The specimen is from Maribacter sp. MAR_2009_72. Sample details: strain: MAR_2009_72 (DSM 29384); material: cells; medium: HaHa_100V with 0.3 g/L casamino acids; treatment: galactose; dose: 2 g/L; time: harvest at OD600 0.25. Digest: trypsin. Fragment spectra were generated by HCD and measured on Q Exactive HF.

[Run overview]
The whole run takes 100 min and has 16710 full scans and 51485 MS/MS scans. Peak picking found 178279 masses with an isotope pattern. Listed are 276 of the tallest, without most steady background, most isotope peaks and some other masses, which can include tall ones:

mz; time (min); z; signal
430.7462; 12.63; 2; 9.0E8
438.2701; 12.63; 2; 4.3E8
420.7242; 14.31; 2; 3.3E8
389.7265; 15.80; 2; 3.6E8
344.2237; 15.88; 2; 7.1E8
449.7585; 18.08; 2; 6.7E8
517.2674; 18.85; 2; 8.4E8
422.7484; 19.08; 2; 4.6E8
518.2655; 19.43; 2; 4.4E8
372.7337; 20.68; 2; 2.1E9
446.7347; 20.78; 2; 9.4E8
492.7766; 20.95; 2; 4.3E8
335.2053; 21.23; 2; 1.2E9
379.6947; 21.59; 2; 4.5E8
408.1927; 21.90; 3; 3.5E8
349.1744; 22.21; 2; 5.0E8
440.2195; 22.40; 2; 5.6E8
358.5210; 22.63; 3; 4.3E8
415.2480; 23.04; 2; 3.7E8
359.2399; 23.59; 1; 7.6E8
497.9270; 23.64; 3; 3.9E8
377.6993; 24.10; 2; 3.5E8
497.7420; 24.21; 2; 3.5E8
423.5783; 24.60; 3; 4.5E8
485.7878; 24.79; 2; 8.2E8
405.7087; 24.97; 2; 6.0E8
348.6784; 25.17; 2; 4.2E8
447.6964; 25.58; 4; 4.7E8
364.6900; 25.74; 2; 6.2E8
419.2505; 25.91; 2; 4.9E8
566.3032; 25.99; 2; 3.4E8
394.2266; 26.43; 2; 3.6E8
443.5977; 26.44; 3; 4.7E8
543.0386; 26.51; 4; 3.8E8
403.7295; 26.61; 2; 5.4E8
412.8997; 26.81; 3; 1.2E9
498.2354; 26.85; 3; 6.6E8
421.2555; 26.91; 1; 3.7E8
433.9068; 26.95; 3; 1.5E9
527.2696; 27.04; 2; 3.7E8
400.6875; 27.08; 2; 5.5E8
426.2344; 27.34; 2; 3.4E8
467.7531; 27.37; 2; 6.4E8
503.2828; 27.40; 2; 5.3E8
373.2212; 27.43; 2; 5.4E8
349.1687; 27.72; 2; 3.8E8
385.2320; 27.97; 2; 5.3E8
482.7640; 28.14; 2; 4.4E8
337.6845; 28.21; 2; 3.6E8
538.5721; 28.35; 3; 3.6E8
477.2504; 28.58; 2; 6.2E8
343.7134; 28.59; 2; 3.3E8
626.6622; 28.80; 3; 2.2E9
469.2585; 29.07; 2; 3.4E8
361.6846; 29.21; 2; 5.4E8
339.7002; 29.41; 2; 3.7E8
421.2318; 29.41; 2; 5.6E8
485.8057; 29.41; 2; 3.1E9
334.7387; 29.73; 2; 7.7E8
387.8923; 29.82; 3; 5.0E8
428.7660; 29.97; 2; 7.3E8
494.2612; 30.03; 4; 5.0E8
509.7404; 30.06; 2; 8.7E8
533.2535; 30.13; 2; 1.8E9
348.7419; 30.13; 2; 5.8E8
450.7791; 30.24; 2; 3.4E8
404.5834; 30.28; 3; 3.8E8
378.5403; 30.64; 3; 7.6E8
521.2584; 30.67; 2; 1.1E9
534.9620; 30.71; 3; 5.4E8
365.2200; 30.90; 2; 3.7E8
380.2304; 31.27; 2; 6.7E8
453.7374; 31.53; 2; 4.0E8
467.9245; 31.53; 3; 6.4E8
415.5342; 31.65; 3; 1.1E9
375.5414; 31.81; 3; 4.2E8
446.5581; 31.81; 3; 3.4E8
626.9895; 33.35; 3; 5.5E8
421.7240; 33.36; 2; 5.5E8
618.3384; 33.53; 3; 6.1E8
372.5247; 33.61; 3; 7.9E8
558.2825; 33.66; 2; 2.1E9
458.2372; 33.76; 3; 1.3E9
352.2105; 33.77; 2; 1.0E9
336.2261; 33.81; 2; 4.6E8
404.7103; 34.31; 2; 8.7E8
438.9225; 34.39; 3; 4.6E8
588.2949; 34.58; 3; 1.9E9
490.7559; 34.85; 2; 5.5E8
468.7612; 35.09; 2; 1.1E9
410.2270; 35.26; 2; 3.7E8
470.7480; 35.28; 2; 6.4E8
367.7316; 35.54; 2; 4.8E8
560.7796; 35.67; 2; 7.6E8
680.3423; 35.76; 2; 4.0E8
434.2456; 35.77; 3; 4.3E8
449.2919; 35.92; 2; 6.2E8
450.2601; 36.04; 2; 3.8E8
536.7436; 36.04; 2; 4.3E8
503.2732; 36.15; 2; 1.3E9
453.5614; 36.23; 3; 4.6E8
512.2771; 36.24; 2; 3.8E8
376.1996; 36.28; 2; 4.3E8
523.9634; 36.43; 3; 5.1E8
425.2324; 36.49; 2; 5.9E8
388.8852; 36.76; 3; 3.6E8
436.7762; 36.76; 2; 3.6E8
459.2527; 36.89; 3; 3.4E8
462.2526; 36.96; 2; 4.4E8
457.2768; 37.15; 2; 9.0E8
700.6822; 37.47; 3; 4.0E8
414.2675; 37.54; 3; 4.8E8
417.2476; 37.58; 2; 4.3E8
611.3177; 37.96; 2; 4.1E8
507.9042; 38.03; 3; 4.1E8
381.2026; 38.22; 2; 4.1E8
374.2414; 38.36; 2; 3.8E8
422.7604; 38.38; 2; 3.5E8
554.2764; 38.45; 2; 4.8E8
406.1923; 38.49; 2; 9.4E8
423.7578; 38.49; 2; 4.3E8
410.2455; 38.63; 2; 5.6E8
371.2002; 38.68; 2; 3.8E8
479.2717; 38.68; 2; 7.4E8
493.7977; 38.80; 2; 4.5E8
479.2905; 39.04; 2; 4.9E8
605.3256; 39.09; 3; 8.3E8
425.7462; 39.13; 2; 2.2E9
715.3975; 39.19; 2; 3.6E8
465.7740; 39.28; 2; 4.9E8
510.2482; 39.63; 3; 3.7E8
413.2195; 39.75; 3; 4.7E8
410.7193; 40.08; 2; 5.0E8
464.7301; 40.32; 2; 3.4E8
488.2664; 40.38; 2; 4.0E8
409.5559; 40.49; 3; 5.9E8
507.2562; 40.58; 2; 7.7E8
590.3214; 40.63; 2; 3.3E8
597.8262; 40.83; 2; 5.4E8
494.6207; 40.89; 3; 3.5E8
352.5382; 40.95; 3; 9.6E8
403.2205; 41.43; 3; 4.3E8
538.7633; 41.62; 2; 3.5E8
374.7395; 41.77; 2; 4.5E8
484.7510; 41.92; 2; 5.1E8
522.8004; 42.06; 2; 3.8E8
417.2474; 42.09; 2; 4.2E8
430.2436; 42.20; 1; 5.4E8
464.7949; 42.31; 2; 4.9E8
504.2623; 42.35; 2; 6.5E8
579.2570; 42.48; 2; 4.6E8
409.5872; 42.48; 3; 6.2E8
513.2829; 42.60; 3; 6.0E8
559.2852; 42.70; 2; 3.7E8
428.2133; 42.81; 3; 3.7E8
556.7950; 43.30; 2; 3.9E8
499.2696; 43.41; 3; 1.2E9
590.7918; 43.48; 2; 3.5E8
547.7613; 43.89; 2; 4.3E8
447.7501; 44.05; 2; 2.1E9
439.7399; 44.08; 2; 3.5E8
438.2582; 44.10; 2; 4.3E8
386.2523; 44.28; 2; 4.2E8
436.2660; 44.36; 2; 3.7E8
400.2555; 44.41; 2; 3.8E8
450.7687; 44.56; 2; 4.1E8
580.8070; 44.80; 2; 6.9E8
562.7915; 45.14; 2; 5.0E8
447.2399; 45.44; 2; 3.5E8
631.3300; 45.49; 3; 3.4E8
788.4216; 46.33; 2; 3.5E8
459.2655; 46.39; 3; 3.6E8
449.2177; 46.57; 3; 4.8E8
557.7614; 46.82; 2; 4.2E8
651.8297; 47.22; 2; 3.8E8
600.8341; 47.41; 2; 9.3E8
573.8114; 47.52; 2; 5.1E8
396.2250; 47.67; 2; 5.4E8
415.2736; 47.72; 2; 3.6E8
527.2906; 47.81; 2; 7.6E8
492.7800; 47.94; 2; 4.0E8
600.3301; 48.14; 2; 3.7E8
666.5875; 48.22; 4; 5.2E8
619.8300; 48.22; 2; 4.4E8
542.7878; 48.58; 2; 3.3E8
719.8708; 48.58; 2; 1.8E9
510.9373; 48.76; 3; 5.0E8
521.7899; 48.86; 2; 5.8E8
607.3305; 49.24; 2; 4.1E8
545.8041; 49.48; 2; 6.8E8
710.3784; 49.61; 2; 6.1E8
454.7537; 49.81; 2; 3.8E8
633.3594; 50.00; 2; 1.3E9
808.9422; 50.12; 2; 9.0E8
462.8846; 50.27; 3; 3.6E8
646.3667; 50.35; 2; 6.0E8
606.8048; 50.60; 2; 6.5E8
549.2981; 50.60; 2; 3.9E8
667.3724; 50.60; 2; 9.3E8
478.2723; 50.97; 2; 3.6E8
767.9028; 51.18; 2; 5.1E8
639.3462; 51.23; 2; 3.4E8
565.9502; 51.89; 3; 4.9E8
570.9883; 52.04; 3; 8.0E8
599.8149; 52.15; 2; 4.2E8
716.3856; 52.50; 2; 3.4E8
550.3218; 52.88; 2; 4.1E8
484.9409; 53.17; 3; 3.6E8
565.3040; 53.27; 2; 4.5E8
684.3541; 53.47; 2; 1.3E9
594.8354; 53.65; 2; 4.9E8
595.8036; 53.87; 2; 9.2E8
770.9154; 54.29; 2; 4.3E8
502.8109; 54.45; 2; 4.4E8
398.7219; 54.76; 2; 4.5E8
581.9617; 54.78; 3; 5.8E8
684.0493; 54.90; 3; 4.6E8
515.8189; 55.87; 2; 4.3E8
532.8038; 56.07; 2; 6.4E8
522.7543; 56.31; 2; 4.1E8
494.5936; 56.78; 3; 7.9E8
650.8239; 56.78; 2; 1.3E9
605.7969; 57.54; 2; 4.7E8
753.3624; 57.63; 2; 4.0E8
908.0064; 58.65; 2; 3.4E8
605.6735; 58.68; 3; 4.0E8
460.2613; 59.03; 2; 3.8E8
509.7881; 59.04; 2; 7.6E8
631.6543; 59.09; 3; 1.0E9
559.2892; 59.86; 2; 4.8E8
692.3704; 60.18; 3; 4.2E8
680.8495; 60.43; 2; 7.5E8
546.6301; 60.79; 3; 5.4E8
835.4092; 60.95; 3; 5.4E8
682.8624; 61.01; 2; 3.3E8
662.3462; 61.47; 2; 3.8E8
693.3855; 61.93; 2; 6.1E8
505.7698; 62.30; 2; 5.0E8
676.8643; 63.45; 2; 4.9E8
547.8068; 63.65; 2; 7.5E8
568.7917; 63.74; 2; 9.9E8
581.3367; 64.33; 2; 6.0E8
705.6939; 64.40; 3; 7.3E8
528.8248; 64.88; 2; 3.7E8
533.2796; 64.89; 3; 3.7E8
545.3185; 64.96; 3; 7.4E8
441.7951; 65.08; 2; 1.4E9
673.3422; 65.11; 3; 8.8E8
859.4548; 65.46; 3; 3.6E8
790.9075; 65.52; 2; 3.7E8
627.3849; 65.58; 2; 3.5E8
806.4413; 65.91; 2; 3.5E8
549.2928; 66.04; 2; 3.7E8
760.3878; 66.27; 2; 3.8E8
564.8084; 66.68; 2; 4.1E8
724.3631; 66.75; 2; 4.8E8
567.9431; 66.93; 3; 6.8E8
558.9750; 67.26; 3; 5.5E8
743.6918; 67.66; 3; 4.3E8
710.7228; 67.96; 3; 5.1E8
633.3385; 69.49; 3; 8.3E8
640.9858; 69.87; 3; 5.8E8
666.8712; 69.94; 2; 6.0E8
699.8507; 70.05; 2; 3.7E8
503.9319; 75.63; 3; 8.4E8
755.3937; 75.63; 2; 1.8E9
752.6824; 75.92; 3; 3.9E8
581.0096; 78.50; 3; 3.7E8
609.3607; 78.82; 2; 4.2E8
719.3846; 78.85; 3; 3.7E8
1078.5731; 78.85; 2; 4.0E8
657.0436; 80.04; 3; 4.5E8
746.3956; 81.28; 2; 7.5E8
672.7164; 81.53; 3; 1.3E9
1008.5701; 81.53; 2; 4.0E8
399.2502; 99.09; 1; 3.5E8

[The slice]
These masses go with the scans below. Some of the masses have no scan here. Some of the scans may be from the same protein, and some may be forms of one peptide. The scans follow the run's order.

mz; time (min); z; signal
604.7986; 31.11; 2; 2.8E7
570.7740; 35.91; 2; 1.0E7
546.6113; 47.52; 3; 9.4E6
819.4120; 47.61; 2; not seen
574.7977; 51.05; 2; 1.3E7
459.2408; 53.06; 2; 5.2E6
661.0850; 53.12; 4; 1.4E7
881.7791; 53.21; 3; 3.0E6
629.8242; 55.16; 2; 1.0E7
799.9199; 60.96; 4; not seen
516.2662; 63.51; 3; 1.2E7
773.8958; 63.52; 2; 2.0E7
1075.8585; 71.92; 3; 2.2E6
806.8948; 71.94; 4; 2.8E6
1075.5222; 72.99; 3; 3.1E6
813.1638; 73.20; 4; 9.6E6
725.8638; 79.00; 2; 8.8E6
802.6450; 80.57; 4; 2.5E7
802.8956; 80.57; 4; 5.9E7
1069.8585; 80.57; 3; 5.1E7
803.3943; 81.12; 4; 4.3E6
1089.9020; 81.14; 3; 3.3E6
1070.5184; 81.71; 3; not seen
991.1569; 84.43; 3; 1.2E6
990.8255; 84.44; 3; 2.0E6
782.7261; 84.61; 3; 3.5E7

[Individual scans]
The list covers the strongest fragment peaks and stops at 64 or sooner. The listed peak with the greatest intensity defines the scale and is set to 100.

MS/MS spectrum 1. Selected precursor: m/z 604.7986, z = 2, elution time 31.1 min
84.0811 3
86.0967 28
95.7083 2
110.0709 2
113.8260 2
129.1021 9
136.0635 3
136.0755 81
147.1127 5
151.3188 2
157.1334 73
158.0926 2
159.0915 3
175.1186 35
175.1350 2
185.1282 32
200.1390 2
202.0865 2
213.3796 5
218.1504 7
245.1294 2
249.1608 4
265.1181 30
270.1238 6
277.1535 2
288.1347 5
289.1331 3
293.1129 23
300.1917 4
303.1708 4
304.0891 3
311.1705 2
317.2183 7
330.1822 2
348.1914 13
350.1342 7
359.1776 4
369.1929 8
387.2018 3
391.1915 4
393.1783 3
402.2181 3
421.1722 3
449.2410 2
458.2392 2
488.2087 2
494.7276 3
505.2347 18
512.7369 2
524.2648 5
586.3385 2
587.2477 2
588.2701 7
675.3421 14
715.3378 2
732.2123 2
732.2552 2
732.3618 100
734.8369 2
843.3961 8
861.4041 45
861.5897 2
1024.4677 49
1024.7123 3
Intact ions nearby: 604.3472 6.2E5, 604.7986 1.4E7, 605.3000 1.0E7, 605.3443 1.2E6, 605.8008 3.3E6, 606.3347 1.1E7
Ions assigned:
ion	m/z
y7	732.3618
Y immonium	136.0755
a2	157.1334
y9	1024.4677
y8	861.4041
y1	175.1186
b2	185.1282
YE-CO internal	265.1181
L/I immonium	86.0967
YE internal	293.1129
y6	675.3421
b3	348.1914
y8-H2O	843.3961
YEG internal	350.1342
IY-CO internal	249.1608
y1-NH3	158.0926
y7-NH3	715.3378
y9^2+	512.7369
IY internal	277.1535
b3-H2O	330.1822
Rank 1: AIYEGTVNADR
Assignment confidence: 99%
From: Platelet-activating factor acetylhydrolase, isoform II (SAMN05192545_3239, A0ABY0UW64, Maribacter dokdonensis)

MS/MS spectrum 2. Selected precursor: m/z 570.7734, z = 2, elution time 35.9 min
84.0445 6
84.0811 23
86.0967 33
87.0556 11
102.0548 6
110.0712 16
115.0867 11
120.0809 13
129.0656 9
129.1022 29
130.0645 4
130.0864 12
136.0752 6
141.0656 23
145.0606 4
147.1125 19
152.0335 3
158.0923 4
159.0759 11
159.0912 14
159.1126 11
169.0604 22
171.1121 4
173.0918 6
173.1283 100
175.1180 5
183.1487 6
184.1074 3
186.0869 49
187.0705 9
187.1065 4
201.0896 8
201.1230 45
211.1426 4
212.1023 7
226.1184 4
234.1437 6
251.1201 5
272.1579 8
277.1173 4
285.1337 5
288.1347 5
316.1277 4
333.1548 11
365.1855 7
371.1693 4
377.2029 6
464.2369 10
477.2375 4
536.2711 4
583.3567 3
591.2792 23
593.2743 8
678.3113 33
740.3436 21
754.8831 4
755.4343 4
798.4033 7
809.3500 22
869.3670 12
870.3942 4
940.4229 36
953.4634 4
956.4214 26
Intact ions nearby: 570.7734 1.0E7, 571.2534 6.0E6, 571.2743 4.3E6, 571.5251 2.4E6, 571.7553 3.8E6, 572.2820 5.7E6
Ions assigned:
ion	m/z
a2	173.1283
b2	201.1230
y8	940.4229
L/I immonium	86.0967
y1-H2O	129.1022
K-NH3 immonium	84.0811
y6	740.3436
y1	147.1125
F immonium	120.0809
y1-NH3	130.0864
y4	464.2369
y5	593.2743
b3	272.1579
E immonium	102.0548
y3	377.2029
E-H2O immonium	84.0445
y5-H2O^2+	288.1347
Rank 1: SLAEFESTEK
Assignment confidence: 99%
Another precursor seems to contribute: GQFMSPESMK, 2+, precursor 571.25. Ions: b2 186.0869, b3 333.1548, y3 365.1855, y5 591.2792, y6 678.3113, y7 809.3500, y8 956.4214

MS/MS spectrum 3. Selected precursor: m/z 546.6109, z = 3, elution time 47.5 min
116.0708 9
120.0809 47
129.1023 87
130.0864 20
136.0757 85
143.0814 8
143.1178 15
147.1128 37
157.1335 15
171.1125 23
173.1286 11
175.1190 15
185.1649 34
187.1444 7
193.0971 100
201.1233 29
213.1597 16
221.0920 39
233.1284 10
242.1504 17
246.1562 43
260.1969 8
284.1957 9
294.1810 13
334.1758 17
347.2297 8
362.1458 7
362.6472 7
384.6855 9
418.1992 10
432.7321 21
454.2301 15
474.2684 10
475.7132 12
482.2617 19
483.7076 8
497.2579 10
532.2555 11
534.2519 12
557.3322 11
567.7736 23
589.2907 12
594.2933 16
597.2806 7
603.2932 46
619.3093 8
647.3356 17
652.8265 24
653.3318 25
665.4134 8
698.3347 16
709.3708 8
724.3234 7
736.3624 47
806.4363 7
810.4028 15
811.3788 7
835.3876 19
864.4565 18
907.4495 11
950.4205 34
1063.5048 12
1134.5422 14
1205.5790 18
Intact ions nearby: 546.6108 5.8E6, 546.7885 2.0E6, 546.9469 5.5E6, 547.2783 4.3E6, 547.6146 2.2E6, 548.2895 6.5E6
Ions assigned:
ion	m/z
a2	193.0971
y1-H2O	129.1023
Y immonium	136.0757
F immonium	120.0809
y11^2+	603.2932
b2	221.0920
y1	147.1128
y8	950.4205
IV-CO internal	185.1649
y12^2+ isotope	653.3318
y12^2+	652.8265
y10^2+	567.7736
VA internal	171.1125
y1-NH3	130.0864
y4	482.2617
y7	835.3876
y11	1205.5790
VAA internal	242.1504
b3	334.1758
y6	698.3347
IV internal	213.1597
y11-H2O^2+	594.2933
VA-CO internal	143.1178
y10	1134.5422
y2	294.1810
y9	1063.5048
y8^2+	475.7132
y9^2+	532.2555
y7^2+	418.1992
IVA internal	284.1957
y13^2+	709.3708
AA internal	143.0814
Rank 1: GYIVAAIDHTDSTFK
Assignment confidence: 99%
From: Platelet-activating factor acetylhydrolase, isoform II (SAMN05192545_3239, A0ABY0UW64, Maribacter dokdonensis)

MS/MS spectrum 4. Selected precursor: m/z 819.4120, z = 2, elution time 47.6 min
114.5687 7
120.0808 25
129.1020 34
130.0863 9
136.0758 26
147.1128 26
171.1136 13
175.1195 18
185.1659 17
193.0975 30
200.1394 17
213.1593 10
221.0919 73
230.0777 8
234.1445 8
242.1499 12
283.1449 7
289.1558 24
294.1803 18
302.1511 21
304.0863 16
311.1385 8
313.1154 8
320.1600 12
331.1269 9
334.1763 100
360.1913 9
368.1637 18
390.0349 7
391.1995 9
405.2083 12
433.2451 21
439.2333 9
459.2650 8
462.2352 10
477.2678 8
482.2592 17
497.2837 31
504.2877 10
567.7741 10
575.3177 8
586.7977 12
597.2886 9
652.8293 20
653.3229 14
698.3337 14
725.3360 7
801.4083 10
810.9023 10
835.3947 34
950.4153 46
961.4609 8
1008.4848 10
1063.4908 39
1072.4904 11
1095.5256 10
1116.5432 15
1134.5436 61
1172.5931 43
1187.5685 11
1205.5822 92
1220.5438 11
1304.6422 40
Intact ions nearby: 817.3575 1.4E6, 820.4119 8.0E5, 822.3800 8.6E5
The same neutral mass as scan 3, at another charge and at about the same time. The peaks in common include scan 3's y4, y6, y7, y8, y10, y10^2+, y11 and y12^2+.
Ions assigned:
ion	m/z
b3	334.1763
y11	1205.5822
b2	221.0919
y10	1134.5436
y8	950.4153
y12	1304.6422
y1-H2O	129.1020
y7	835.3947
a2	193.0975
y1	147.1128
Y immonium	136.0758
F immonium	120.0808
b4	433.2451
y12^2+	652.8293
y2	294.1803
IV-CO internal	185.1659
y4	482.2592
y10-H2O	1116.5432
y6	698.3337
VA internal	171.1136
VAA internal	242.1499
y11-H2O	1187.5685
IV internal	213.1593
y10^2+	567.7741
b5	504.2877
precursor-NH3^2+	810.9023
y5	597.2886
y1-NH3	130.0863
b6	575.3177
Rank 1: GYIVAAIDHTDSTFK
Assignment confidence: 99%
From: Platelet-activating factor acetylhydrolase, isoform II (SAMN05192545_3239, A0ABY0UW64, Maribacter dokdonensis)

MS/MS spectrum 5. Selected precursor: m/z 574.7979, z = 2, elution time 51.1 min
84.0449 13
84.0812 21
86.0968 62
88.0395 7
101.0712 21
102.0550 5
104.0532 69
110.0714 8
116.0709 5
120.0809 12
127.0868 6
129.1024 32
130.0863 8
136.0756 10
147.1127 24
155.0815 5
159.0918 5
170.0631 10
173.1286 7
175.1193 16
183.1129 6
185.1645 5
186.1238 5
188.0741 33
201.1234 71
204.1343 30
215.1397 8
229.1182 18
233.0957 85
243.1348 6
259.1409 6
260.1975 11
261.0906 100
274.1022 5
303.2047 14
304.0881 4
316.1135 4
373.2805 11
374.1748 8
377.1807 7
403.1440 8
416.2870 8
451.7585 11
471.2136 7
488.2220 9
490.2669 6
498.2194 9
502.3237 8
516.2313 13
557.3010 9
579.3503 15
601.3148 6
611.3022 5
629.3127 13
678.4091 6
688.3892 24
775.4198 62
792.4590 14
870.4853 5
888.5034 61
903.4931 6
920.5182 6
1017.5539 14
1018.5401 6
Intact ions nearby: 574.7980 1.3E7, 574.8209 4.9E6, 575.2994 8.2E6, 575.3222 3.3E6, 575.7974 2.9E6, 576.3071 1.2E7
Ions assigned:
ion	m/z
b2	261.0906
a2	233.0957
LS internal	201.1234
M immonium	104.0532
y7	775.4198
L/I immonium	86.0968
y8	888.5034
y1-H2O	129.1024
y6	688.3892
y1	147.1127
K-NH3 immonium	84.0812
y9	1017.5539
E-H2O immonium	84.0449
y2	260.1975
y3	373.2805
EL-CO internal	215.1397
SGEE internal	403.1440
y1-NH3	130.0863
b3	374.1748
y4	502.3237
LS-CO internal	173.1286
LS-H2O internal	183.1129
EL internal	243.1348
E immonium	102.0550
y8-H2O	870.4853
SGE internal	274.1022
GEE internal	316.1135
Rank 1: MELSGEELLK
Assignment confidence: 99%

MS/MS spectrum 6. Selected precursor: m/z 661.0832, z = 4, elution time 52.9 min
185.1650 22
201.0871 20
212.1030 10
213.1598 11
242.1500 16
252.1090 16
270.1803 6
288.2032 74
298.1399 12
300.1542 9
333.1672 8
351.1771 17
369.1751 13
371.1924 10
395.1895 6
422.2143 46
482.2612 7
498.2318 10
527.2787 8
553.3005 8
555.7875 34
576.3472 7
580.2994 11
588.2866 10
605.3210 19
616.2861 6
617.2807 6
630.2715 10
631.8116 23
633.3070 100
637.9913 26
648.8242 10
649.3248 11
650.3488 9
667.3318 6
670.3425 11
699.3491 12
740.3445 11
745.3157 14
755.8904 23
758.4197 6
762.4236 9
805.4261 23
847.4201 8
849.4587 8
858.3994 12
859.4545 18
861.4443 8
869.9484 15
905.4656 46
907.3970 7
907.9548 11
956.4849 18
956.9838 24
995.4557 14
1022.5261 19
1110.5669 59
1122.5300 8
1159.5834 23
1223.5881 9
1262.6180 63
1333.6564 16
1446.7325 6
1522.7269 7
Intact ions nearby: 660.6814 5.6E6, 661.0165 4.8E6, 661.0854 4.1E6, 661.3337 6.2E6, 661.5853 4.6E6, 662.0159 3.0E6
Ions assigned:
ion	m/z
b6	633.3070
y10	1262.6180
y20^2+	1110.5669
b4	422.2143
y17^3+	637.9913
y17^2+ isotope	956.9838
y10^2+	631.8116
AE internal	201.0871
y17^2+	956.4849
b3	351.1771
b2	252.1090
y11	1333.6564
y5	745.3157
y7	995.4557
PAEA internal	369.1751
y6	858.3994
PAE internal	298.1399
y18^3+	670.3425
y16^2+	907.9548
y7^2+	498.2318
PN internal	212.1030
b3-H2O	333.1672
PAEALA internal	553.3005
PAEAL internal	482.2612
PPAE internal	395.1895
y11^2+	667.3318
y12	1446.7325
b6-NH3	616.2861
Rank 1: HNVAPNPPPAEALAPGLHIDEYYR
Assignment confidence: 99%
From: Platelet-activating factor acetylhydrolase, isoform II (SAMN05192545_3239, A0ABY0UW64, Maribacter dokdonensis)
Another precursor seems to contribute: GIAEVITHHYTQNIDLR, 3+, precursor 660.68. Ions: b3 242.1500, y2 288.2032, b4 371.1924, y6 758.4197, y8 1022.5261, y9 1159.5834

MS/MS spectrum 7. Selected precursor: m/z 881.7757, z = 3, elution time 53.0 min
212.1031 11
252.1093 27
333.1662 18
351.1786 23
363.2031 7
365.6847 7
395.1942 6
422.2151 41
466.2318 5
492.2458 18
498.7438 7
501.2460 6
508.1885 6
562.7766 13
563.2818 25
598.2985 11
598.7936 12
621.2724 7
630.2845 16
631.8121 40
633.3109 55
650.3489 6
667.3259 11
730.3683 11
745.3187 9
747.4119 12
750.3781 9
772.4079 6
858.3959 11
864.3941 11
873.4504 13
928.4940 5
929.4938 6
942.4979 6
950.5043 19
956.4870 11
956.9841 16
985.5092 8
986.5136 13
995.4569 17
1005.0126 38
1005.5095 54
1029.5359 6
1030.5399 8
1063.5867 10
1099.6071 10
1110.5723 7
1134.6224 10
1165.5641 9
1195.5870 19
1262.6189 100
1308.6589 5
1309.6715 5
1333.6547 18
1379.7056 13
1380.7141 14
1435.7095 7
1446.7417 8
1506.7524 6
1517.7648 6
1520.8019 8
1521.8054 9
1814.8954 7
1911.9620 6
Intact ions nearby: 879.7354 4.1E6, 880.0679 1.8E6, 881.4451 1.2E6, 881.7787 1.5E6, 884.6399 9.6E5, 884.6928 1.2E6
Ions assigned:
ion	m/z
y10	1262.6189
b6	633.3109
y18^2+ isotope	1005.5095
b4	422.2151
y10^2+	631.8121
y18^2+	1005.0126
b2	252.1093
PPPAEA internal	563.2818
b3	351.1786
b12	1195.5870
b3-H2O	333.1662
PPPAE internal	492.2458
y11	1333.6547
y7	995.4569
y17^2+ isotope	956.9841
y4	630.2845
b14 isotope	1380.7141
b14	1379.7056
b11^2+	562.7766
PN internal	212.1031
y11^2+	667.3259
y6	858.3959
b12^2+	598.2985
y17^2+	956.4870
b7	730.3683
y13-H2O^2+	750.3781
y5	745.3187
y9	1165.5641
y12	1446.7417
PPPA internal	363.2031
b7^2+	365.6847
y20^2+	1110.5723
y16	1814.8954
PPAE internal	395.1942
y17	1911.9620
y3	501.2460
y13	1517.7648
b13 isotope	1309.6715
b13	1308.6589
PPAEA internal	466.2318
Rank 1: HNVAPNPPPAEALAPGLHIDEYYR at M+2
Assignment confidence: 99%
From: Platelet-activating factor acetylhydrolase, isoform II (SAMN05192545_3239, A0ABY0UW64, Maribacter dokdonensis)

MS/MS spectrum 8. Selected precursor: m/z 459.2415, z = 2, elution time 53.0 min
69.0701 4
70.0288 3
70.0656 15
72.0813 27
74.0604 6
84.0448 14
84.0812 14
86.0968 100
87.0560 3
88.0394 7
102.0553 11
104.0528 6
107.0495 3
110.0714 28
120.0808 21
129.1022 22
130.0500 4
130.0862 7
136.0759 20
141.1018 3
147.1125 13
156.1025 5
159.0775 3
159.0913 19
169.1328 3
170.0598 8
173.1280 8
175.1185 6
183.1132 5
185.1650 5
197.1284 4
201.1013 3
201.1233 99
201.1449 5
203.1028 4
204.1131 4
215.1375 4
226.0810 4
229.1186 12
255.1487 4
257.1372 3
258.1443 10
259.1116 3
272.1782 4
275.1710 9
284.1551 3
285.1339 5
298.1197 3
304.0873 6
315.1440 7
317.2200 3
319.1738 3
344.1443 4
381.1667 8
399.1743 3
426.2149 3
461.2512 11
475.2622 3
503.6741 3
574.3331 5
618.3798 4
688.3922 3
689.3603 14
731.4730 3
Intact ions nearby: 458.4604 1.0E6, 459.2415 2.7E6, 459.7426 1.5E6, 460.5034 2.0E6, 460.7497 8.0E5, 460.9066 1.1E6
Ions assigned:
ion	m/z
L/I immonium	86.0968
a2	201.1233
y1-H2O	129.1022
W immonium	159.0913
Q-NH3 immonium	84.0448
K-NH3 immonium	84.0812
y5	689.3603
y1	147.1125
b2	229.1186
y3	461.2512
y2-NH3	258.1443
y2	275.1710
a1	88.0394
WQ internal	315.1440
y1-NH3	130.0862
y4	574.3331
b3	344.1443
Rank 1: DIDIWQK
Assignment confidence: 99%
From: Cell fate regulator YaaT, PSP1 superfamily (Controls sporulation, competence, biofilm development) (SAMN05192545_3315, A0ABY0UX22, Maribacter dokdonensis)

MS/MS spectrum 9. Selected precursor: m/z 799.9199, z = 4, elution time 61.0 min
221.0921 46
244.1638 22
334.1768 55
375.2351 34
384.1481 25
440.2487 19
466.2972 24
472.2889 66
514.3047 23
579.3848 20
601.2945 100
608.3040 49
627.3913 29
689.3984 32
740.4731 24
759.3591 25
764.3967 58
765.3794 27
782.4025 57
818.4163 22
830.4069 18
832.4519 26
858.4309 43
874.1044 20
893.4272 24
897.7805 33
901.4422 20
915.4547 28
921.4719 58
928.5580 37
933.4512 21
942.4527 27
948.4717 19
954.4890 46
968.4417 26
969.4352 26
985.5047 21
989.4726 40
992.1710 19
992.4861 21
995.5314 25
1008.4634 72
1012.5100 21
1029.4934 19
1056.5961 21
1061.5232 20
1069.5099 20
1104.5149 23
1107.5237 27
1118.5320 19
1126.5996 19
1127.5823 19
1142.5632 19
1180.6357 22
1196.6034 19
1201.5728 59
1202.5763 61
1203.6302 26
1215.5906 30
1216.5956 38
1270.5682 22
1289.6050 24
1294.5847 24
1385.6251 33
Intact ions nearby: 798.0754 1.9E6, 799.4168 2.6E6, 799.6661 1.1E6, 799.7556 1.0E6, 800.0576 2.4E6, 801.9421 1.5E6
Ions assigned:
ion	m/z
b3	334.1768
b2	221.0921
y8	928.5580
y5	627.3913
y6	740.4731
y4	514.3047
y2	244.1638
y9	1056.5961
b20^2+	1069.5099
y20^2+	1127.5823
Rank 1: GYIVAAIDHTDSTFKDANAFQSTLLNRPK at M+3
Assignment confidence: 90%
From: Platelet-activating factor acetylhydrolase, isoform II (SAMN05192545_3239, A0ABY0UW64, Maribacter dokdonensis)

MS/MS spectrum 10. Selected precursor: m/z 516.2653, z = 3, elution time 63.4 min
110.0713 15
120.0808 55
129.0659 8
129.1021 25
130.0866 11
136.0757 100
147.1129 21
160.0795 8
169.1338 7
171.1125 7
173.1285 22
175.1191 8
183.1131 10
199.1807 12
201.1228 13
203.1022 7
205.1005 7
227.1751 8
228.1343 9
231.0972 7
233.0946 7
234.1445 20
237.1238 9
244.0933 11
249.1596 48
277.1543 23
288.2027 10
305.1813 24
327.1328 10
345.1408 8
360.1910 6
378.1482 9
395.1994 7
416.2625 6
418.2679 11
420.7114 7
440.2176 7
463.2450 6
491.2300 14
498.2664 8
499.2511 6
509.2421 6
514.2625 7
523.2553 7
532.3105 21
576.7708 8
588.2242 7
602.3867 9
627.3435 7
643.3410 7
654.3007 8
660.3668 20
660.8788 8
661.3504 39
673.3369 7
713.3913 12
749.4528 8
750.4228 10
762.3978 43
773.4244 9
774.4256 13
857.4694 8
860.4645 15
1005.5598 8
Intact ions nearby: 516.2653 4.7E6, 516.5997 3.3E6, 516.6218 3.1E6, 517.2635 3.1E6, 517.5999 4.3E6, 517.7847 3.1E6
Ions assigned:
ion	m/z
Y immonium	136.0757
a2	249.1596
y7	762.3978
y6	661.3504
y1-H2O	129.1021
y3	305.1813
b2	277.1543
y1	147.1129
y5	532.3105
y2	234.1445
b4-H2O	491.2300
y4-NH3^2+	201.1228
EN internal	244.0933
y4	418.2679
y1-NH3	130.0866
NL internal	228.1343
y8-H2O	857.4694
b5-H2O	654.3007
TEN internal	345.1408
MT-CO internal	205.1005
MT internal	233.0946
y6-H2O	643.3410
TE internal	231.0972
TE-CO internal	203.1022
b4	509.2421
Rank 1: YLMTYLTENLASK
Assignment confidence: 99%
From: Platelet-activating factor acetylhydrolase, isoform II (SAMN05192545_3239, A0ABY0UW64, Maribacter dokdonensis)

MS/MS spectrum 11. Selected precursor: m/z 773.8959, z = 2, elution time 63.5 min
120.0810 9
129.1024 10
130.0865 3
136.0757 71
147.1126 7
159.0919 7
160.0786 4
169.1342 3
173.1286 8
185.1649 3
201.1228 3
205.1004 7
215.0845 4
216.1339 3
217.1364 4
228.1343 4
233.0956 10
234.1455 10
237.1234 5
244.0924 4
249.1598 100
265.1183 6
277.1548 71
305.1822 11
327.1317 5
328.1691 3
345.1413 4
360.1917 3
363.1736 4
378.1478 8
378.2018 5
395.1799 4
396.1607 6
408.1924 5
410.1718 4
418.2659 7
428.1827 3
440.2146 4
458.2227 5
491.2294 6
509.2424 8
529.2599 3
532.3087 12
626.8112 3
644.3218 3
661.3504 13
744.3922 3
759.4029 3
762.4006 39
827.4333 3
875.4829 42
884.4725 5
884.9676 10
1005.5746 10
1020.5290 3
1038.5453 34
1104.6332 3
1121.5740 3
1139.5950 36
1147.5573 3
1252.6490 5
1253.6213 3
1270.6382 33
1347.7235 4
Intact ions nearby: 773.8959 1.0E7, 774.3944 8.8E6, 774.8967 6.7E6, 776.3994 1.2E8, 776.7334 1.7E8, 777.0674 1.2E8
Same neutral mass as scan 10, at another charge and at about the same time. Shared peaks include scan 10's b4, y1, y2, y3, y4, y5, y6 and y7.
Ions assigned:
ion	m/z
a2	249.1598
Y immonium	136.0757
b2	277.1548
y8	875.4829
y7	762.4006
y10	1139.5950
y9	1038.5453
y11	1270.6382
y6	661.3504
y5	532.3087
y3	305.1822
MT internal	233.0956
y2	234.1455
y1-H2O	129.1024
MTY-H2O internal	378.1478
b4	509.2424
MT-CO internal	205.1004
y4	418.2659
y1	147.1126
b4-H2O	491.2294
MTY internal	396.1607
TY internal	265.1183
b3	408.1924
LTEN internal	458.2227
TYL internal	378.2018
TEN-H2O internal	327.1317
TY-CO internal	237.1234
MT-H2O internal	215.0845
EN internal	244.0924
TEN internal	345.1413
NL internal	228.1343
y9-H2O	1020.5290
y11-H2O^2+	626.8112
TYL-H2O internal	360.1917
y10-H2O	1121.5740
y6-NH3	644.3218
y7-H2O	744.3922
y2-H2O	216.1339
y1-NH3	130.0865
Rank 1: YLMTYLTENLASK
Assignment confidence: 99%
From: Platelet-activating factor acetylhydrolase, isoform II (SAMN05192545_3239, A0ABY0UW64, Maribacter dokdonensis)

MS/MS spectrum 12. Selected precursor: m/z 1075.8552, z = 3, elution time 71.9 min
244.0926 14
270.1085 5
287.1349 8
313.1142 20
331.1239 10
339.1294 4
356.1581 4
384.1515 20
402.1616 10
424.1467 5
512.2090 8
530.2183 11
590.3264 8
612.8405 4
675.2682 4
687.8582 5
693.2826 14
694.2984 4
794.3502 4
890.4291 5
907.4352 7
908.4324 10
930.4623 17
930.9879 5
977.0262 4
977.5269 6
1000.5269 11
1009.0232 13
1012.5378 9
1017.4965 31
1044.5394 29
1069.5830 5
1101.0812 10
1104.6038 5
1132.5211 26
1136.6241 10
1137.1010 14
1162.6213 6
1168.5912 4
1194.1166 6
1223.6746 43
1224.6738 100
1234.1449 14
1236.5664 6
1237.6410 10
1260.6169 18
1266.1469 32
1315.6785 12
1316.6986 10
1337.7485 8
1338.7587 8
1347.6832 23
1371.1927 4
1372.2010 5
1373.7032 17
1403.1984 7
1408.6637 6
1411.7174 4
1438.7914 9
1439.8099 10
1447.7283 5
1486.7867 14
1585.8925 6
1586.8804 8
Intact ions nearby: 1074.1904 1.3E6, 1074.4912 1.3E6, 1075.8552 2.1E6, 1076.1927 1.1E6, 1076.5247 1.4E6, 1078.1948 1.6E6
Ions assigned:
ion	m/z
y25^2+	1266.1469
y10	1017.4965
y20^2+	1044.5394
y11	1132.5211
y26^2+	1347.6832
b4-H2O	313.1142
b5-H2O	384.1515
y12	1260.6169
y13	1373.7032
y9	930.4623
b3	244.0926
y25-CH4SO^2+	1234.1449
b7	693.2826
y14	1486.7867
y19^2+	1009.0232
y26-CH4SO^2+	1315.6785
b6	530.2183
b4	331.1239
y24^2+	1237.6410
b5	402.1616
y21^2+	1101.0812
y20-CH4SO^2+	1012.5378
b6-H2O	512.2090
y6	590.3264
SAQ internal	287.1349
y27-NH3^2+	1403.1984
y19-CH4SO^2+ isotope	977.5269
y23^2+	1194.1166
y17^2+	930.9879
y19-CH4SO^2+	977.0262
y27^2+	1411.7174
b7-H2O	675.2682
Rank 1: DGASAQYGSDAIAGVM(ox)NIILKDSPNEGSATVR at M+2
Assignment confidence: 99%

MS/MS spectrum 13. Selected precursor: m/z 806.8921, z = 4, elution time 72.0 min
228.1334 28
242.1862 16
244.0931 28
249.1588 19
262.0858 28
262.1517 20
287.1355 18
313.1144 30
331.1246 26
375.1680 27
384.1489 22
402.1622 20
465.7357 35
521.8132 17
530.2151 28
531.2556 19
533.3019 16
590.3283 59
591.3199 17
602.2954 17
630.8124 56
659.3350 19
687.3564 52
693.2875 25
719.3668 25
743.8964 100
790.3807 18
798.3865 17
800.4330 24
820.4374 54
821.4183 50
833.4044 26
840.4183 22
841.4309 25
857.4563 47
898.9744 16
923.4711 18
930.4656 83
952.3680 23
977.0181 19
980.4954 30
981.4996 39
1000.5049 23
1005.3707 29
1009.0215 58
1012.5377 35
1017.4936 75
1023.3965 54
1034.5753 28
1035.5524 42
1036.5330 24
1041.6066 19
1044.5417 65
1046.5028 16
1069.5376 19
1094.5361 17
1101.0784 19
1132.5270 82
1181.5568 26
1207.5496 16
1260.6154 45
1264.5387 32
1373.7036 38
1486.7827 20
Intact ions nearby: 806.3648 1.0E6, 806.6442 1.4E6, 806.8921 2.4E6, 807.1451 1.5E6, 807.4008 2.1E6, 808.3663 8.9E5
Ions assigned:
ion	m/z
y14^2+	743.8964
y9	930.4656
y11	1132.5270
y10	1017.4936
y20^2+	1044.5417
y6	590.3283
y19^2+	1009.0215
y12^2+	630.8124
b11	1023.3965
y13^2+	687.3564
y16^2+	857.4563
y12	1260.6154
y20-H2O^2+	1035.5524
y13	1373.7036
y20-CH4SO^2+	1012.5377
y9^2+	465.7357
b14	1264.5387
y18^2+	980.4954
b4-H2O	313.1144
b6	530.2151
NI internal	228.1334
b3	244.0931
M(ox)N internal	262.0858
M(ox)NI internal	375.1680
b4	331.1246
y8	833.4044
b7	693.2875
y7	719.3668
y15^2+	800.4330
y19-NH3^2+	1000.5049
b10	952.3680
b5-H2O	384.1489
y14	1486.7827
b5	402.1622
y19-CH4SO^2+	977.0181
y21^2+	1101.0784
SAQ internal	287.1355
LK internal	242.1862
b21^2+	1046.5028
y5	533.3019
Rank 1: DGASAQYGSDAIAGVM(ox)NIILKDSPNEGSATVR at M+1
Assignment confidence: 99%

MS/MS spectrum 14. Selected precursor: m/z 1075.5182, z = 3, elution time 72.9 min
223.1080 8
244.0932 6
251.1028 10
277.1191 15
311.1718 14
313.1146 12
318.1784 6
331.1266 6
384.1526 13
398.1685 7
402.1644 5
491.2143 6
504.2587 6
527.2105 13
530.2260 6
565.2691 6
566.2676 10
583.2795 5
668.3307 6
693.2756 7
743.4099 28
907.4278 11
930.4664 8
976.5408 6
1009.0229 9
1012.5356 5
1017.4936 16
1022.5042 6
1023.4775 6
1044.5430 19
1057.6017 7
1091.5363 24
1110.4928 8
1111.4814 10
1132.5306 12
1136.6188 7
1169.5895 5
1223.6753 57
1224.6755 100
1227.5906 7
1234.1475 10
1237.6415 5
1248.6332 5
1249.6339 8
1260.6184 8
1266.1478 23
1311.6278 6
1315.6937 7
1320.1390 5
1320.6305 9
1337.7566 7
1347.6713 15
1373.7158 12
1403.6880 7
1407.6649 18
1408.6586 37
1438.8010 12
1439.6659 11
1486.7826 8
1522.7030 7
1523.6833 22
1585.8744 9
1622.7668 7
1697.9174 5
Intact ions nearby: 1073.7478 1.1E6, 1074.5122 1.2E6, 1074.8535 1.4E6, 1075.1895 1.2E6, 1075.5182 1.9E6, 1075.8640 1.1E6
Ions assigned:
ion	m/z
y25^2+	1266.1478
y20^2+	1044.5430
y10	1017.4936
y26^2+	1347.6713
b5-H2O	384.1526
b4-H2O	313.1146
y11	1132.5306
y13	1373.7158
y25-CH4SO^2+	1234.1475
y19^2+	1009.0229
y14	1486.7826
y9	930.4664
y12	1260.6184
b7	693.2756
y22^2+	1136.6188
PNEG internal	398.1685
b3	244.0932
b4	331.1266
b6	530.2260
y24^2+	1237.6415
b5	402.1644
Rank 1: DGASAQYGSDAIAGVM(ox)NIILKDSPNEGSATVR at M+1
Assignment confidence: 90%

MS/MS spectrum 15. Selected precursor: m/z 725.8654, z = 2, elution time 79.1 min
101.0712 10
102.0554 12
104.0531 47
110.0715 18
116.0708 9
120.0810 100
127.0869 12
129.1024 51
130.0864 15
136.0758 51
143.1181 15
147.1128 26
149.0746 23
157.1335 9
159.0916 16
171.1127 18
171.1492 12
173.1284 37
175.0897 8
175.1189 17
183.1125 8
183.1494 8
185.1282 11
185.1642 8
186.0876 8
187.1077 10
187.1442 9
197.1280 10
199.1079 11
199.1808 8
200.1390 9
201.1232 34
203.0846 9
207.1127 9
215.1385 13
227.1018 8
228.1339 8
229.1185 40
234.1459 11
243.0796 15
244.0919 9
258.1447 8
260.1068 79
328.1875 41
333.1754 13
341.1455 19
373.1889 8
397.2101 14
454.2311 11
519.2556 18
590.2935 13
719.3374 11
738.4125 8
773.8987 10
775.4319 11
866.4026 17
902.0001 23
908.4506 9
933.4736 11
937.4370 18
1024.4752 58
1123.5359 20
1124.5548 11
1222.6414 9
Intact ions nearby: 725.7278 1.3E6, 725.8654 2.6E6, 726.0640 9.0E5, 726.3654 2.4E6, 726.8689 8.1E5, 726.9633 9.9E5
Ions assigned:
ion	m/z
F immonium	120.0810
y9	1024.4752
y1-H2O	129.1024
b3	328.1875
b2	229.1185
a2	201.1232
y1	147.1128
y10	1123.5359
y4	519.2556
y8	937.4370
y7	866.4026
W immonium	159.0916
y1-NH3	130.0864
y5	590.2935
y3	333.1754
E immonium	102.0554
y6	719.3374
y2-H2O	258.1447
Rank 1: LDVVSAFEAWGEK
Assignment confidence: 99%

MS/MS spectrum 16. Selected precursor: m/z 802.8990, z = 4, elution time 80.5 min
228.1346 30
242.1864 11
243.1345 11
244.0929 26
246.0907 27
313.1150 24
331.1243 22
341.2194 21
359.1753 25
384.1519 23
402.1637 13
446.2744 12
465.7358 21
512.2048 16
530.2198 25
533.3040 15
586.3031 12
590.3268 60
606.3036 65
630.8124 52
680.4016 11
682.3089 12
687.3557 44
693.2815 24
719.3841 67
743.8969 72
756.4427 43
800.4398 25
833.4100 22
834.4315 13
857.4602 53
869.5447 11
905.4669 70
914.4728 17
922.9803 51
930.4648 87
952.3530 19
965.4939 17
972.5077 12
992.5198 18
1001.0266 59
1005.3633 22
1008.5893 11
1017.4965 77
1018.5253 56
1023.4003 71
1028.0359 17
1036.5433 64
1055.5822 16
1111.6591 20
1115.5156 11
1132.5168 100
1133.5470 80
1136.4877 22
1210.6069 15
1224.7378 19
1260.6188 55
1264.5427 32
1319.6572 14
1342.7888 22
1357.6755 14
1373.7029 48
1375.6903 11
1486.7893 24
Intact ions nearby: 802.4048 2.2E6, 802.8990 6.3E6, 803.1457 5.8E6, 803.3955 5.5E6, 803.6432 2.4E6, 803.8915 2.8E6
Ions assigned:
ion	m/z
y11	1132.5168
y9	930.4648
y10	1017.4965
y14^2+	743.8969
b11	1023.4003
y20^2+	1036.5433
y6	590.3268
y19^2+	1001.0266
y12	1260.6188
y16^2+	857.4602
y12^2+	630.8124
y17^2+	922.9803
y13	1373.7029
y13^2+	687.3557
b14	1264.5427
NI internal	228.1346
MN internal	246.0907
b3	244.0929
b6	530.2198
MNI internal	359.1753
y15^2+	800.4398
y14	1486.7893
b7	693.2815
b4-H2O	313.1150
b5-H2O	384.1519
b4	331.1243
b12	1136.4877
y8	833.4100
NII internal	341.2194
y9^2+	465.7358
y19-NH3^2+	992.5198
y20-NH3^2+	1028.0359
y17-NH3^2+	914.4728
b6-H2O	512.2048
y5	533.3040
b5	402.1637
y4	446.2744
y18^2+	972.5077
LK internal	242.1864
Rank 1: DGASAQYGSDAIAGVMNIILKDSPNEGSATVR at M+1
Assignment confidence: 99%

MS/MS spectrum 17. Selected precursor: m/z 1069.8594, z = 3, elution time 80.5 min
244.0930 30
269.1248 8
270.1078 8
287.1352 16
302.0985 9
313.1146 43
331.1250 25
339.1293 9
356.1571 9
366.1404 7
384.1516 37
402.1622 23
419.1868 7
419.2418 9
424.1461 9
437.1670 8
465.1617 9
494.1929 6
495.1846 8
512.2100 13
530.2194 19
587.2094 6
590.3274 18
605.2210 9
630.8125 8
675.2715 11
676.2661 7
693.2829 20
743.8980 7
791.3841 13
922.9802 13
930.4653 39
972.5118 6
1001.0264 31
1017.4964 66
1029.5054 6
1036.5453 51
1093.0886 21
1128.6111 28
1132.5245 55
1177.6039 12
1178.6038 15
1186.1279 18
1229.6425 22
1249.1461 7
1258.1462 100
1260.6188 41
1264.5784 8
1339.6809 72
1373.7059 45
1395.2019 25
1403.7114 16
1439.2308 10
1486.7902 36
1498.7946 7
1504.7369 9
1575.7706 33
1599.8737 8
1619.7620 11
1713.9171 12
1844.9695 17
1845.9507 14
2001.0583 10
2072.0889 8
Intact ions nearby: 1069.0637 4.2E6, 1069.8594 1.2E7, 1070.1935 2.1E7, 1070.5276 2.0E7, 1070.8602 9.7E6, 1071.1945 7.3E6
Ions assigned:
ion	m/z
y25^2+	1258.1462
y26^2+	1339.6809
y10	1017.4964
y11	1132.5245
y20^2+	1036.5453
y13	1373.7059
b4-H2O	313.1146
y12	1260.6188
y9	930.4653
b5-H2O	384.1516
y14	1486.7902
y19^2+	1001.0264
b3	244.0930
y22^2+	1128.6111
y27-NH3^2+	1395.2019
b4	331.1250
b5	402.1622
y24^2+	1229.6425
y21^2+	1093.0886
b7	693.2829
b6	530.2194
y6	590.3274
y23^2+	1186.1279
y17	1844.9695
y27^2+	1403.7114
SAQ internal	287.1352
y17^2+	922.9802
b6-H2O	512.2100
y16	1713.9171
y23-NH3^2+	1177.6039
b7-H2O	675.2715
y28^2+	1439.2308
y19	2001.0583
y20	2072.0889
SAQ-H2O internal	269.1248
y15	1599.8737
y12^2+	630.8125
y25-H2O^2+	1249.1461
y14^2+	743.8980
y18^2+	972.5118
Rank 1: DGASAQYGSDAIAGVMNIILKDSPNEGSATVR
Assignment confidence: 99%

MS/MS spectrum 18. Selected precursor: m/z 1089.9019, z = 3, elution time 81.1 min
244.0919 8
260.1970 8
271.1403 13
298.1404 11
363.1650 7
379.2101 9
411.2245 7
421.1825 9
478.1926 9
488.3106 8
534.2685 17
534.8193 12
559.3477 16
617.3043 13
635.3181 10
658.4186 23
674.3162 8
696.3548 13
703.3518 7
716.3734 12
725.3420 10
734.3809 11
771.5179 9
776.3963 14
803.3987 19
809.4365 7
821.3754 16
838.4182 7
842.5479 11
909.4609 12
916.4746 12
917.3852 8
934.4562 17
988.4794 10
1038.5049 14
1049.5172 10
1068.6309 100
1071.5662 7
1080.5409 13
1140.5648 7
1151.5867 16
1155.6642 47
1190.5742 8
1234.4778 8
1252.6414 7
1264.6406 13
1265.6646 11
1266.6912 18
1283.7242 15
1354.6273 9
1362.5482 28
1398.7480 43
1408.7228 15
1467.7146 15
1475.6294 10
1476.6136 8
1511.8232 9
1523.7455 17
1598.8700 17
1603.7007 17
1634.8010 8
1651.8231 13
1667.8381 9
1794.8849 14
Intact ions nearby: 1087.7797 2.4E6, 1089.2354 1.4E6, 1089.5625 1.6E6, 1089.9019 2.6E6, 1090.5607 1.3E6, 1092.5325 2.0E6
Ions assigned:
ion	m/z
y10	1068.6309
y11	1155.6642
y13	1398.7480
y6	658.4186
y12-NH3	1266.6912
PHDAI internal	534.2685
y15	1598.8700
b8	934.4562
y5	559.3477
b7	821.3754
b13	1467.7146
y12	1283.7242
y10^2+	534.8193
y8	842.5479
PEA internal	298.1404
PHDAIT internal	635.3181
b15	1667.8381
PHDA internal	421.1825
b4	478.1926
y14	1511.8232
b12	1354.6273
y4	488.3106
DQ internal	244.0919
b6-H2O	674.3162
y2	260.1970
b3	363.1650
PEAI internal	411.2245
Rank 1: SQFDTLEIPHDAITVSIDQSPEAIVADIIK at M+2
Assignment confidence: 99%

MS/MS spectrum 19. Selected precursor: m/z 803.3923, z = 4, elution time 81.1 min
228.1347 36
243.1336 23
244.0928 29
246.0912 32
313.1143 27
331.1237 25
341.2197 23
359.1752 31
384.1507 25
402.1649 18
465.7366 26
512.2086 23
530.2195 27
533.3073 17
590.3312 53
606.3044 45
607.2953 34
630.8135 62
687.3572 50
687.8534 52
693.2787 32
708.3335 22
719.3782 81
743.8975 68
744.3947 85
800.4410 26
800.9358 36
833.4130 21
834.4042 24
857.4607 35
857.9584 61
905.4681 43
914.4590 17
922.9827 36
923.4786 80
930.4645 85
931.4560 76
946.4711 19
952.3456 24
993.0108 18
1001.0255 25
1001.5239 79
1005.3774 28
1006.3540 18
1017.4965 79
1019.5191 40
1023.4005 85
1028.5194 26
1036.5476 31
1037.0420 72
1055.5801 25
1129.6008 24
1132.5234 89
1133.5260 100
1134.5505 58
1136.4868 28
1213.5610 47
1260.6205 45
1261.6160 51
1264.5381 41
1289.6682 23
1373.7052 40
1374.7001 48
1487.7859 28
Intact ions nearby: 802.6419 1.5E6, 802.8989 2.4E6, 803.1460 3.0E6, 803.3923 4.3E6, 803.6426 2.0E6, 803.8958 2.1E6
Ions assigned:
ion	m/z
y11 isotope	1133.5260
y11	1132.5234
b11	1023.4005
y9	930.4645
y14^2+ isotope	744.3947
y7	719.3782
y17^2+	923.4786
y10	1017.4965
y19^2+	1001.5239
y20^2+	1037.0420
y14^2+	743.8975
y12^2+	630.8135
y16^2+	857.9584
y6	590.3312
y13^2+ isotope	687.8534
y12 isotope	1261.6160
y13^2+	687.3572
y13 isotope	1374.7001
y12	1260.6205
b14	1264.5381
y13	1373.7052
AGV internal	228.1347
y15^2+ isotope	800.9358
b7	693.2787
AGVM internal	359.1752
b3	244.0928
b12	1136.4868
b11-H2O	1005.3774
b6	530.2195
b4-H2O	313.1143
y9^2+	465.7366
y15^2+	800.4410
y20-NH3^2+	1028.5194
b5-H2O	384.1507
b4	331.1237
IAGV internal	341.2197
b6-H2O	512.2086
y8	833.4130
y19-NH3^2+	993.0108
b5	402.1649
y5	533.3073
y17-H2O^2+	914.4590
Rank 1: DGASAQYGSDAIAGVMN(deam)IILKDSPNEGSATVR at M+2
Assignment confidence: 45%
Alternative assignments: DGASAQYGSDAIAGVMNIILKDSPNEGSATVR at M+3 (confidence 45%)
Either deamidation, or the instrument picked a heavier isotope.

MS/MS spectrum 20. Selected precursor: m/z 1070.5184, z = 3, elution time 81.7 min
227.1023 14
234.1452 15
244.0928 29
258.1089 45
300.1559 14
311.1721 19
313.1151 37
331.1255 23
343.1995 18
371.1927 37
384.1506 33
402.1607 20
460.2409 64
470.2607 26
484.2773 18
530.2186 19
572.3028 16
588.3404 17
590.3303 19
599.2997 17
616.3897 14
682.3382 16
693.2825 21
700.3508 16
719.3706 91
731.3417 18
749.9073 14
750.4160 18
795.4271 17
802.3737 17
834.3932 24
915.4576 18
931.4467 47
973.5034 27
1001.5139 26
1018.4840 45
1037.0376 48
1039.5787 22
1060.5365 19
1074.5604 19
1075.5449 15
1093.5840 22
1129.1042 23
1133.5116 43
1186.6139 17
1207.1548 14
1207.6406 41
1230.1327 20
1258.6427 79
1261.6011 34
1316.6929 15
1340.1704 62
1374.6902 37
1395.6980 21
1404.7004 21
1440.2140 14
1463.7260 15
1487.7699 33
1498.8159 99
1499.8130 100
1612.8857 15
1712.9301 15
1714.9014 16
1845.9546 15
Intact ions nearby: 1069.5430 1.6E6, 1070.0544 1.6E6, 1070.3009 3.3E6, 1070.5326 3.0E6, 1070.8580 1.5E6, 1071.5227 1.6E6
Ions assigned:
ion	m/z
y7	719.3706
y25^2+	1258.6427
y26^2+	1340.1704
y20^2+	1037.0376
y9	931.4467
y10	1018.4840
y11	1133.5116
DAIA internal	371.1927
y13	1374.6902
b4-H2O	313.1151
y12	1261.6011
b5-H2O	384.1506
y14	1487.7699
b3	244.0928
y19^2+	1001.5139
y8	834.3932
b4	331.1255
y22^2+	1129.1042
y21^2+	1093.5840
b7	693.2825
y27-NH3^2+	1395.6980
y24^2+	1230.1327
b5	402.1607
y6	590.3303
b6	530.2186
y23^2+	1186.6139
y16	1714.9014
y17	1845.9546
DAI internal	300.1559
Rank 1: DGASAQYGSDAIAGVMNIILKDSPN(deam)EGSATVR at M+1
Assignment confidence: 90%

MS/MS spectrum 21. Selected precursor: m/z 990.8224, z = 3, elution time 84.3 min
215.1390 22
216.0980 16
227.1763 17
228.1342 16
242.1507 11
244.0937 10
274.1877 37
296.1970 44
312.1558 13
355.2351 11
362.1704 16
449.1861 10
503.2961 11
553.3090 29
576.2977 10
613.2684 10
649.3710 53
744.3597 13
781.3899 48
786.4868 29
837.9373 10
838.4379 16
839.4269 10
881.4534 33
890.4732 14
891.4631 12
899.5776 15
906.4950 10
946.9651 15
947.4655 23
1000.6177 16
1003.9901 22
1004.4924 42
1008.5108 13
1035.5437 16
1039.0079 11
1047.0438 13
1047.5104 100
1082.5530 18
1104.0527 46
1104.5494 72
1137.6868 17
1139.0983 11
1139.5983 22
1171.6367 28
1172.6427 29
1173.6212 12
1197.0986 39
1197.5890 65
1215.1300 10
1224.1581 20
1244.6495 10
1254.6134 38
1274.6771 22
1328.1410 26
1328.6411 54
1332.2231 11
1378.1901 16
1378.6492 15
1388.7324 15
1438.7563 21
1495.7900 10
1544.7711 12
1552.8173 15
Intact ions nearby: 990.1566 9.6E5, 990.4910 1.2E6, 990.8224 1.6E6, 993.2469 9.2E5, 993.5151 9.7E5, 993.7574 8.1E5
Ions assigned:
ion	m/z
y18^2+	1047.5104
y19^2+ isotope	1104.5494
y22^2+ isotope	1328.6411
y5	649.3710
y13^2+	781.3899
y19^2+	1104.0527
b3-H2O	296.1970
y17^2+ isotope	1004.4924
y20^2+	1197.0986
y21^2+	1254.6134
y2	274.1877
y15^2+	881.4534
y22^2+	1328.1410
y16^2+ isotope	947.4655
y17^2+	1003.9901
b2	215.1390
y14^2+ isotope	838.4379
VFD internal	362.1704
y16^2+	946.9651
y8	1008.5108
b6-H2O	744.3597
y13-NH3	1544.7711
y18-NH3^2+	1039.0079
y14^2+	837.9373
b5	576.2977
FDW internal	449.1861
Rank 1: LTVFDWLSNMSLPNGERPFDFVEVR at M+2
Assignment confidence: 99%
From: Cell fate regulator YaaT, PSP1 superfamily (Controls sporulation, competence, biofilm development) (SAMN05192545_3315, A0ABY0UX22, Maribacter dokdonensis)

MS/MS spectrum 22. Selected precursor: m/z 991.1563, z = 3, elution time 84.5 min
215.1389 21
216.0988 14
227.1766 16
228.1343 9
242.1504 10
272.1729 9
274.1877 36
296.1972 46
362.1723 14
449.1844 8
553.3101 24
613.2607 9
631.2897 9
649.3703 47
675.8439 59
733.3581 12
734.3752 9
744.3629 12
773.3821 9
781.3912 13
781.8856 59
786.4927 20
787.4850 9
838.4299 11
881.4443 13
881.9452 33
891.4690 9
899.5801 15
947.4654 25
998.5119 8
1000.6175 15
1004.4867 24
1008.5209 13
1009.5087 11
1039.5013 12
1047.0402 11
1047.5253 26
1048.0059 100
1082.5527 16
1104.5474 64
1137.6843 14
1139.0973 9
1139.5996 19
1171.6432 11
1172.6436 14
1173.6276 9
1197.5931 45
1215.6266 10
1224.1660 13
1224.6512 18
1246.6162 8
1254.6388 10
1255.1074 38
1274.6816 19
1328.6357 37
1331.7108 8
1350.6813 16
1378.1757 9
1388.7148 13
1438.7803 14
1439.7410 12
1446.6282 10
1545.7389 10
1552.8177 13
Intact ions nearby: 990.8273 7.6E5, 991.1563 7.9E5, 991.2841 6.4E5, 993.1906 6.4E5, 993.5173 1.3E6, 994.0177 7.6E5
Ions assigned:
ion	m/z
y18^2+	1048.0059
y19^2+	1104.5474
y11^2+	675.8439
y13^2+	781.8856
y5	649.3703
b3-H2O	296.1972
y20^2+	1197.5931
y21^2+	1255.1074
y22^2+	1328.6357
y2	274.1877
y15^2+	881.9452
y16^2+	947.4654
y17^2+	1004.4867
b2	215.1389
y11	1350.6813
VFD internal	362.1723
y8	1008.5209
y18-NH3^2+	1039.5013
y12^2+	733.3581
y14^2+	838.4299
y13-NH3	1545.7389
y23^2+	1378.1757
y13-NH3^2+	773.3821
FDW internal	449.1844
Rank 1: LTVFDWLSNMSLPN(deam)GERPFDFVEVR at M+2
Assignment confidence: 90%
From: Cell fate regulator YaaT, PSP1 superfamily (Controls sporulation, competence, biofilm development) (SAMN05192545_3315, A0ABY0UX22, Maribacter dokdonensis)

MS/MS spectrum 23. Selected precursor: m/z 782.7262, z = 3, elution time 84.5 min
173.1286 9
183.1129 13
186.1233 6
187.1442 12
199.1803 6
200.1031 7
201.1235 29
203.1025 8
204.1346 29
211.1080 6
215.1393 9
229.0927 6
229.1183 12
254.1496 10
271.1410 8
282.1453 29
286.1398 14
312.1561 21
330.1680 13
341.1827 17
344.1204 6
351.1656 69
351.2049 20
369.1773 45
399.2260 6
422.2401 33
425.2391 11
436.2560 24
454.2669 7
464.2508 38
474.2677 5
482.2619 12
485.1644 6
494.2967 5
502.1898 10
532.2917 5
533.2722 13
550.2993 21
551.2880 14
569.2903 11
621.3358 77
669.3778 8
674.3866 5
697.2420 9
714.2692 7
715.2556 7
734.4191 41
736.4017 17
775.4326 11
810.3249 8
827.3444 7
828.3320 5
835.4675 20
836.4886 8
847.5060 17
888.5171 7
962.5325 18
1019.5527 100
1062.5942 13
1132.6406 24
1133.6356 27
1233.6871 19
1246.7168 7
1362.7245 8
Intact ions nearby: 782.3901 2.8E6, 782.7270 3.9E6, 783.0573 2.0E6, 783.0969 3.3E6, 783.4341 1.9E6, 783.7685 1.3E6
Ions assigned: none
Rank 1: no reliable match

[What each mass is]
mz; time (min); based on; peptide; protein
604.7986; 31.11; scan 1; AIYEGTVNADR; Platelet-activating factor acetylhydrolase, isoform II (A0ABY0UW64)
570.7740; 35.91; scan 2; SLAEFESTEK; -
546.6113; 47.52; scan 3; GYIVAAIDHTDSTFK; Platelet-activating factor acetylhydrolase, isoform II (A0ABY0UW64)
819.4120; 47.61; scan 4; GYIVAAIDHTDSTFK; Platelet-activating factor acetylhydrolase, isoform II (A0ABY0UW64)
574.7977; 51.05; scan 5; MELSGEELLK; -
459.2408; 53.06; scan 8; DIDIWQK; Cell fate regulator YaaT, PSP1 superfamily (Controls sporulation, competence, biofilm development) (A0ABY0UX22)
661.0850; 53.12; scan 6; HNVAPNPPPAEALAPGLHIDEYYR; Platelet-activating factor acetylhydrolase, isoform II (A0ABY0UW64)
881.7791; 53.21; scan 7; HNVAPNPPPAEALAPGLHIDEYYR at M+2; Platelet-activating factor acetylhydrolase, isoform II (A0ABY0UW64)
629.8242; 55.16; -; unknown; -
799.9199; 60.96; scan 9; GYIVAAIDHTDSTFKDANAFQSTLLNRPK at M+3; Platelet-activating factor acetylhydrolase, isoform II (A0ABY0UW64)
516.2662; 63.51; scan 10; YLMTYLTENLASK; Platelet-activating factor acetylhydrolase, isoform II (A0ABY0UW64)
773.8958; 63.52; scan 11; YLMTYLTENLASK; Platelet-activating factor acetylhydrolase, isoform II (A0ABY0UW64)
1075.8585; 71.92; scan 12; DGASAQYGSDAIAGVM(ox)NIILKDSPNEGSATVR at M+2; -
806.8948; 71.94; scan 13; DGASAQYGSDAIAGVM(ox)NIILKDSPNEGSATVR at M+1; -
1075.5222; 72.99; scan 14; DGASAQYGSDAIAGVM(ox)NIILKDSPNEGSATVR at M+1; -
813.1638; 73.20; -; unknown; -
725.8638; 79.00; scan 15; LDVVSAFEAWGEK; -
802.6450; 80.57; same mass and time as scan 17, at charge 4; DGASAQYGSDAIAGVMNIILKDSPNEGSATVR; -
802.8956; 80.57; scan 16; DGASAQYGSDAIAGVMNIILKDSPNEGSATVR at M+1; -
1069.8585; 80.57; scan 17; DGASAQYGSDAIAGVMNIILKDSPNEGSATVR; -
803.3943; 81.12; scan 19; DGASAQYGSDAIAGVMN(deam)IILKDSPNEGSATVR at M+2 (uncertain); -
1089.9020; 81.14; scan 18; SQFDTLEIPHDAITVSIDQSPEAIVADIIK at M+2; -
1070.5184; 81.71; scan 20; DGASAQYGSDAIAGVMNIILKDSPN(deam)EGSATVR at M+1; -
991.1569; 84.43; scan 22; LTVFDWLSNMSLPN(deam)GERPFDFVEVR at M+2; Cell fate regulator YaaT, PSP1 superfamily (Controls sporulation, competence, biofilm development) (A0ABY0UX22)
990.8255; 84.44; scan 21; LTVFDWLSNMSLPNGERPFDFVEVR at M+2; Cell fate regulator YaaT, PSP1 superfamily (Controls sporulation, competence, biofilm development) (A0ABY0UX22)
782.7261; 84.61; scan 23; unknown; -

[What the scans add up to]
- Scans 1, 3, 4, 6, 7, 9, 10 and 11: 5 peptides of Platelet-activating factor acetylhydrolase, isoform II (SAMN05192545_3239, A0ABY0UW64, Maribacter dokdonensis). These scans cover residues 150-191, 324-334 and 344-367 of its 434 residues.
- Scans 8, 21 and 22: 2 peptides of Cell fate regulator YaaT, PSP1 superfamily (Controls sporulation, competence, biofilm development) (SAMN05192545_3315, A0ABY0UX22, Maribacter dokdonensis). These scans cover residues 31-55 and 125-131 of its 398 residues.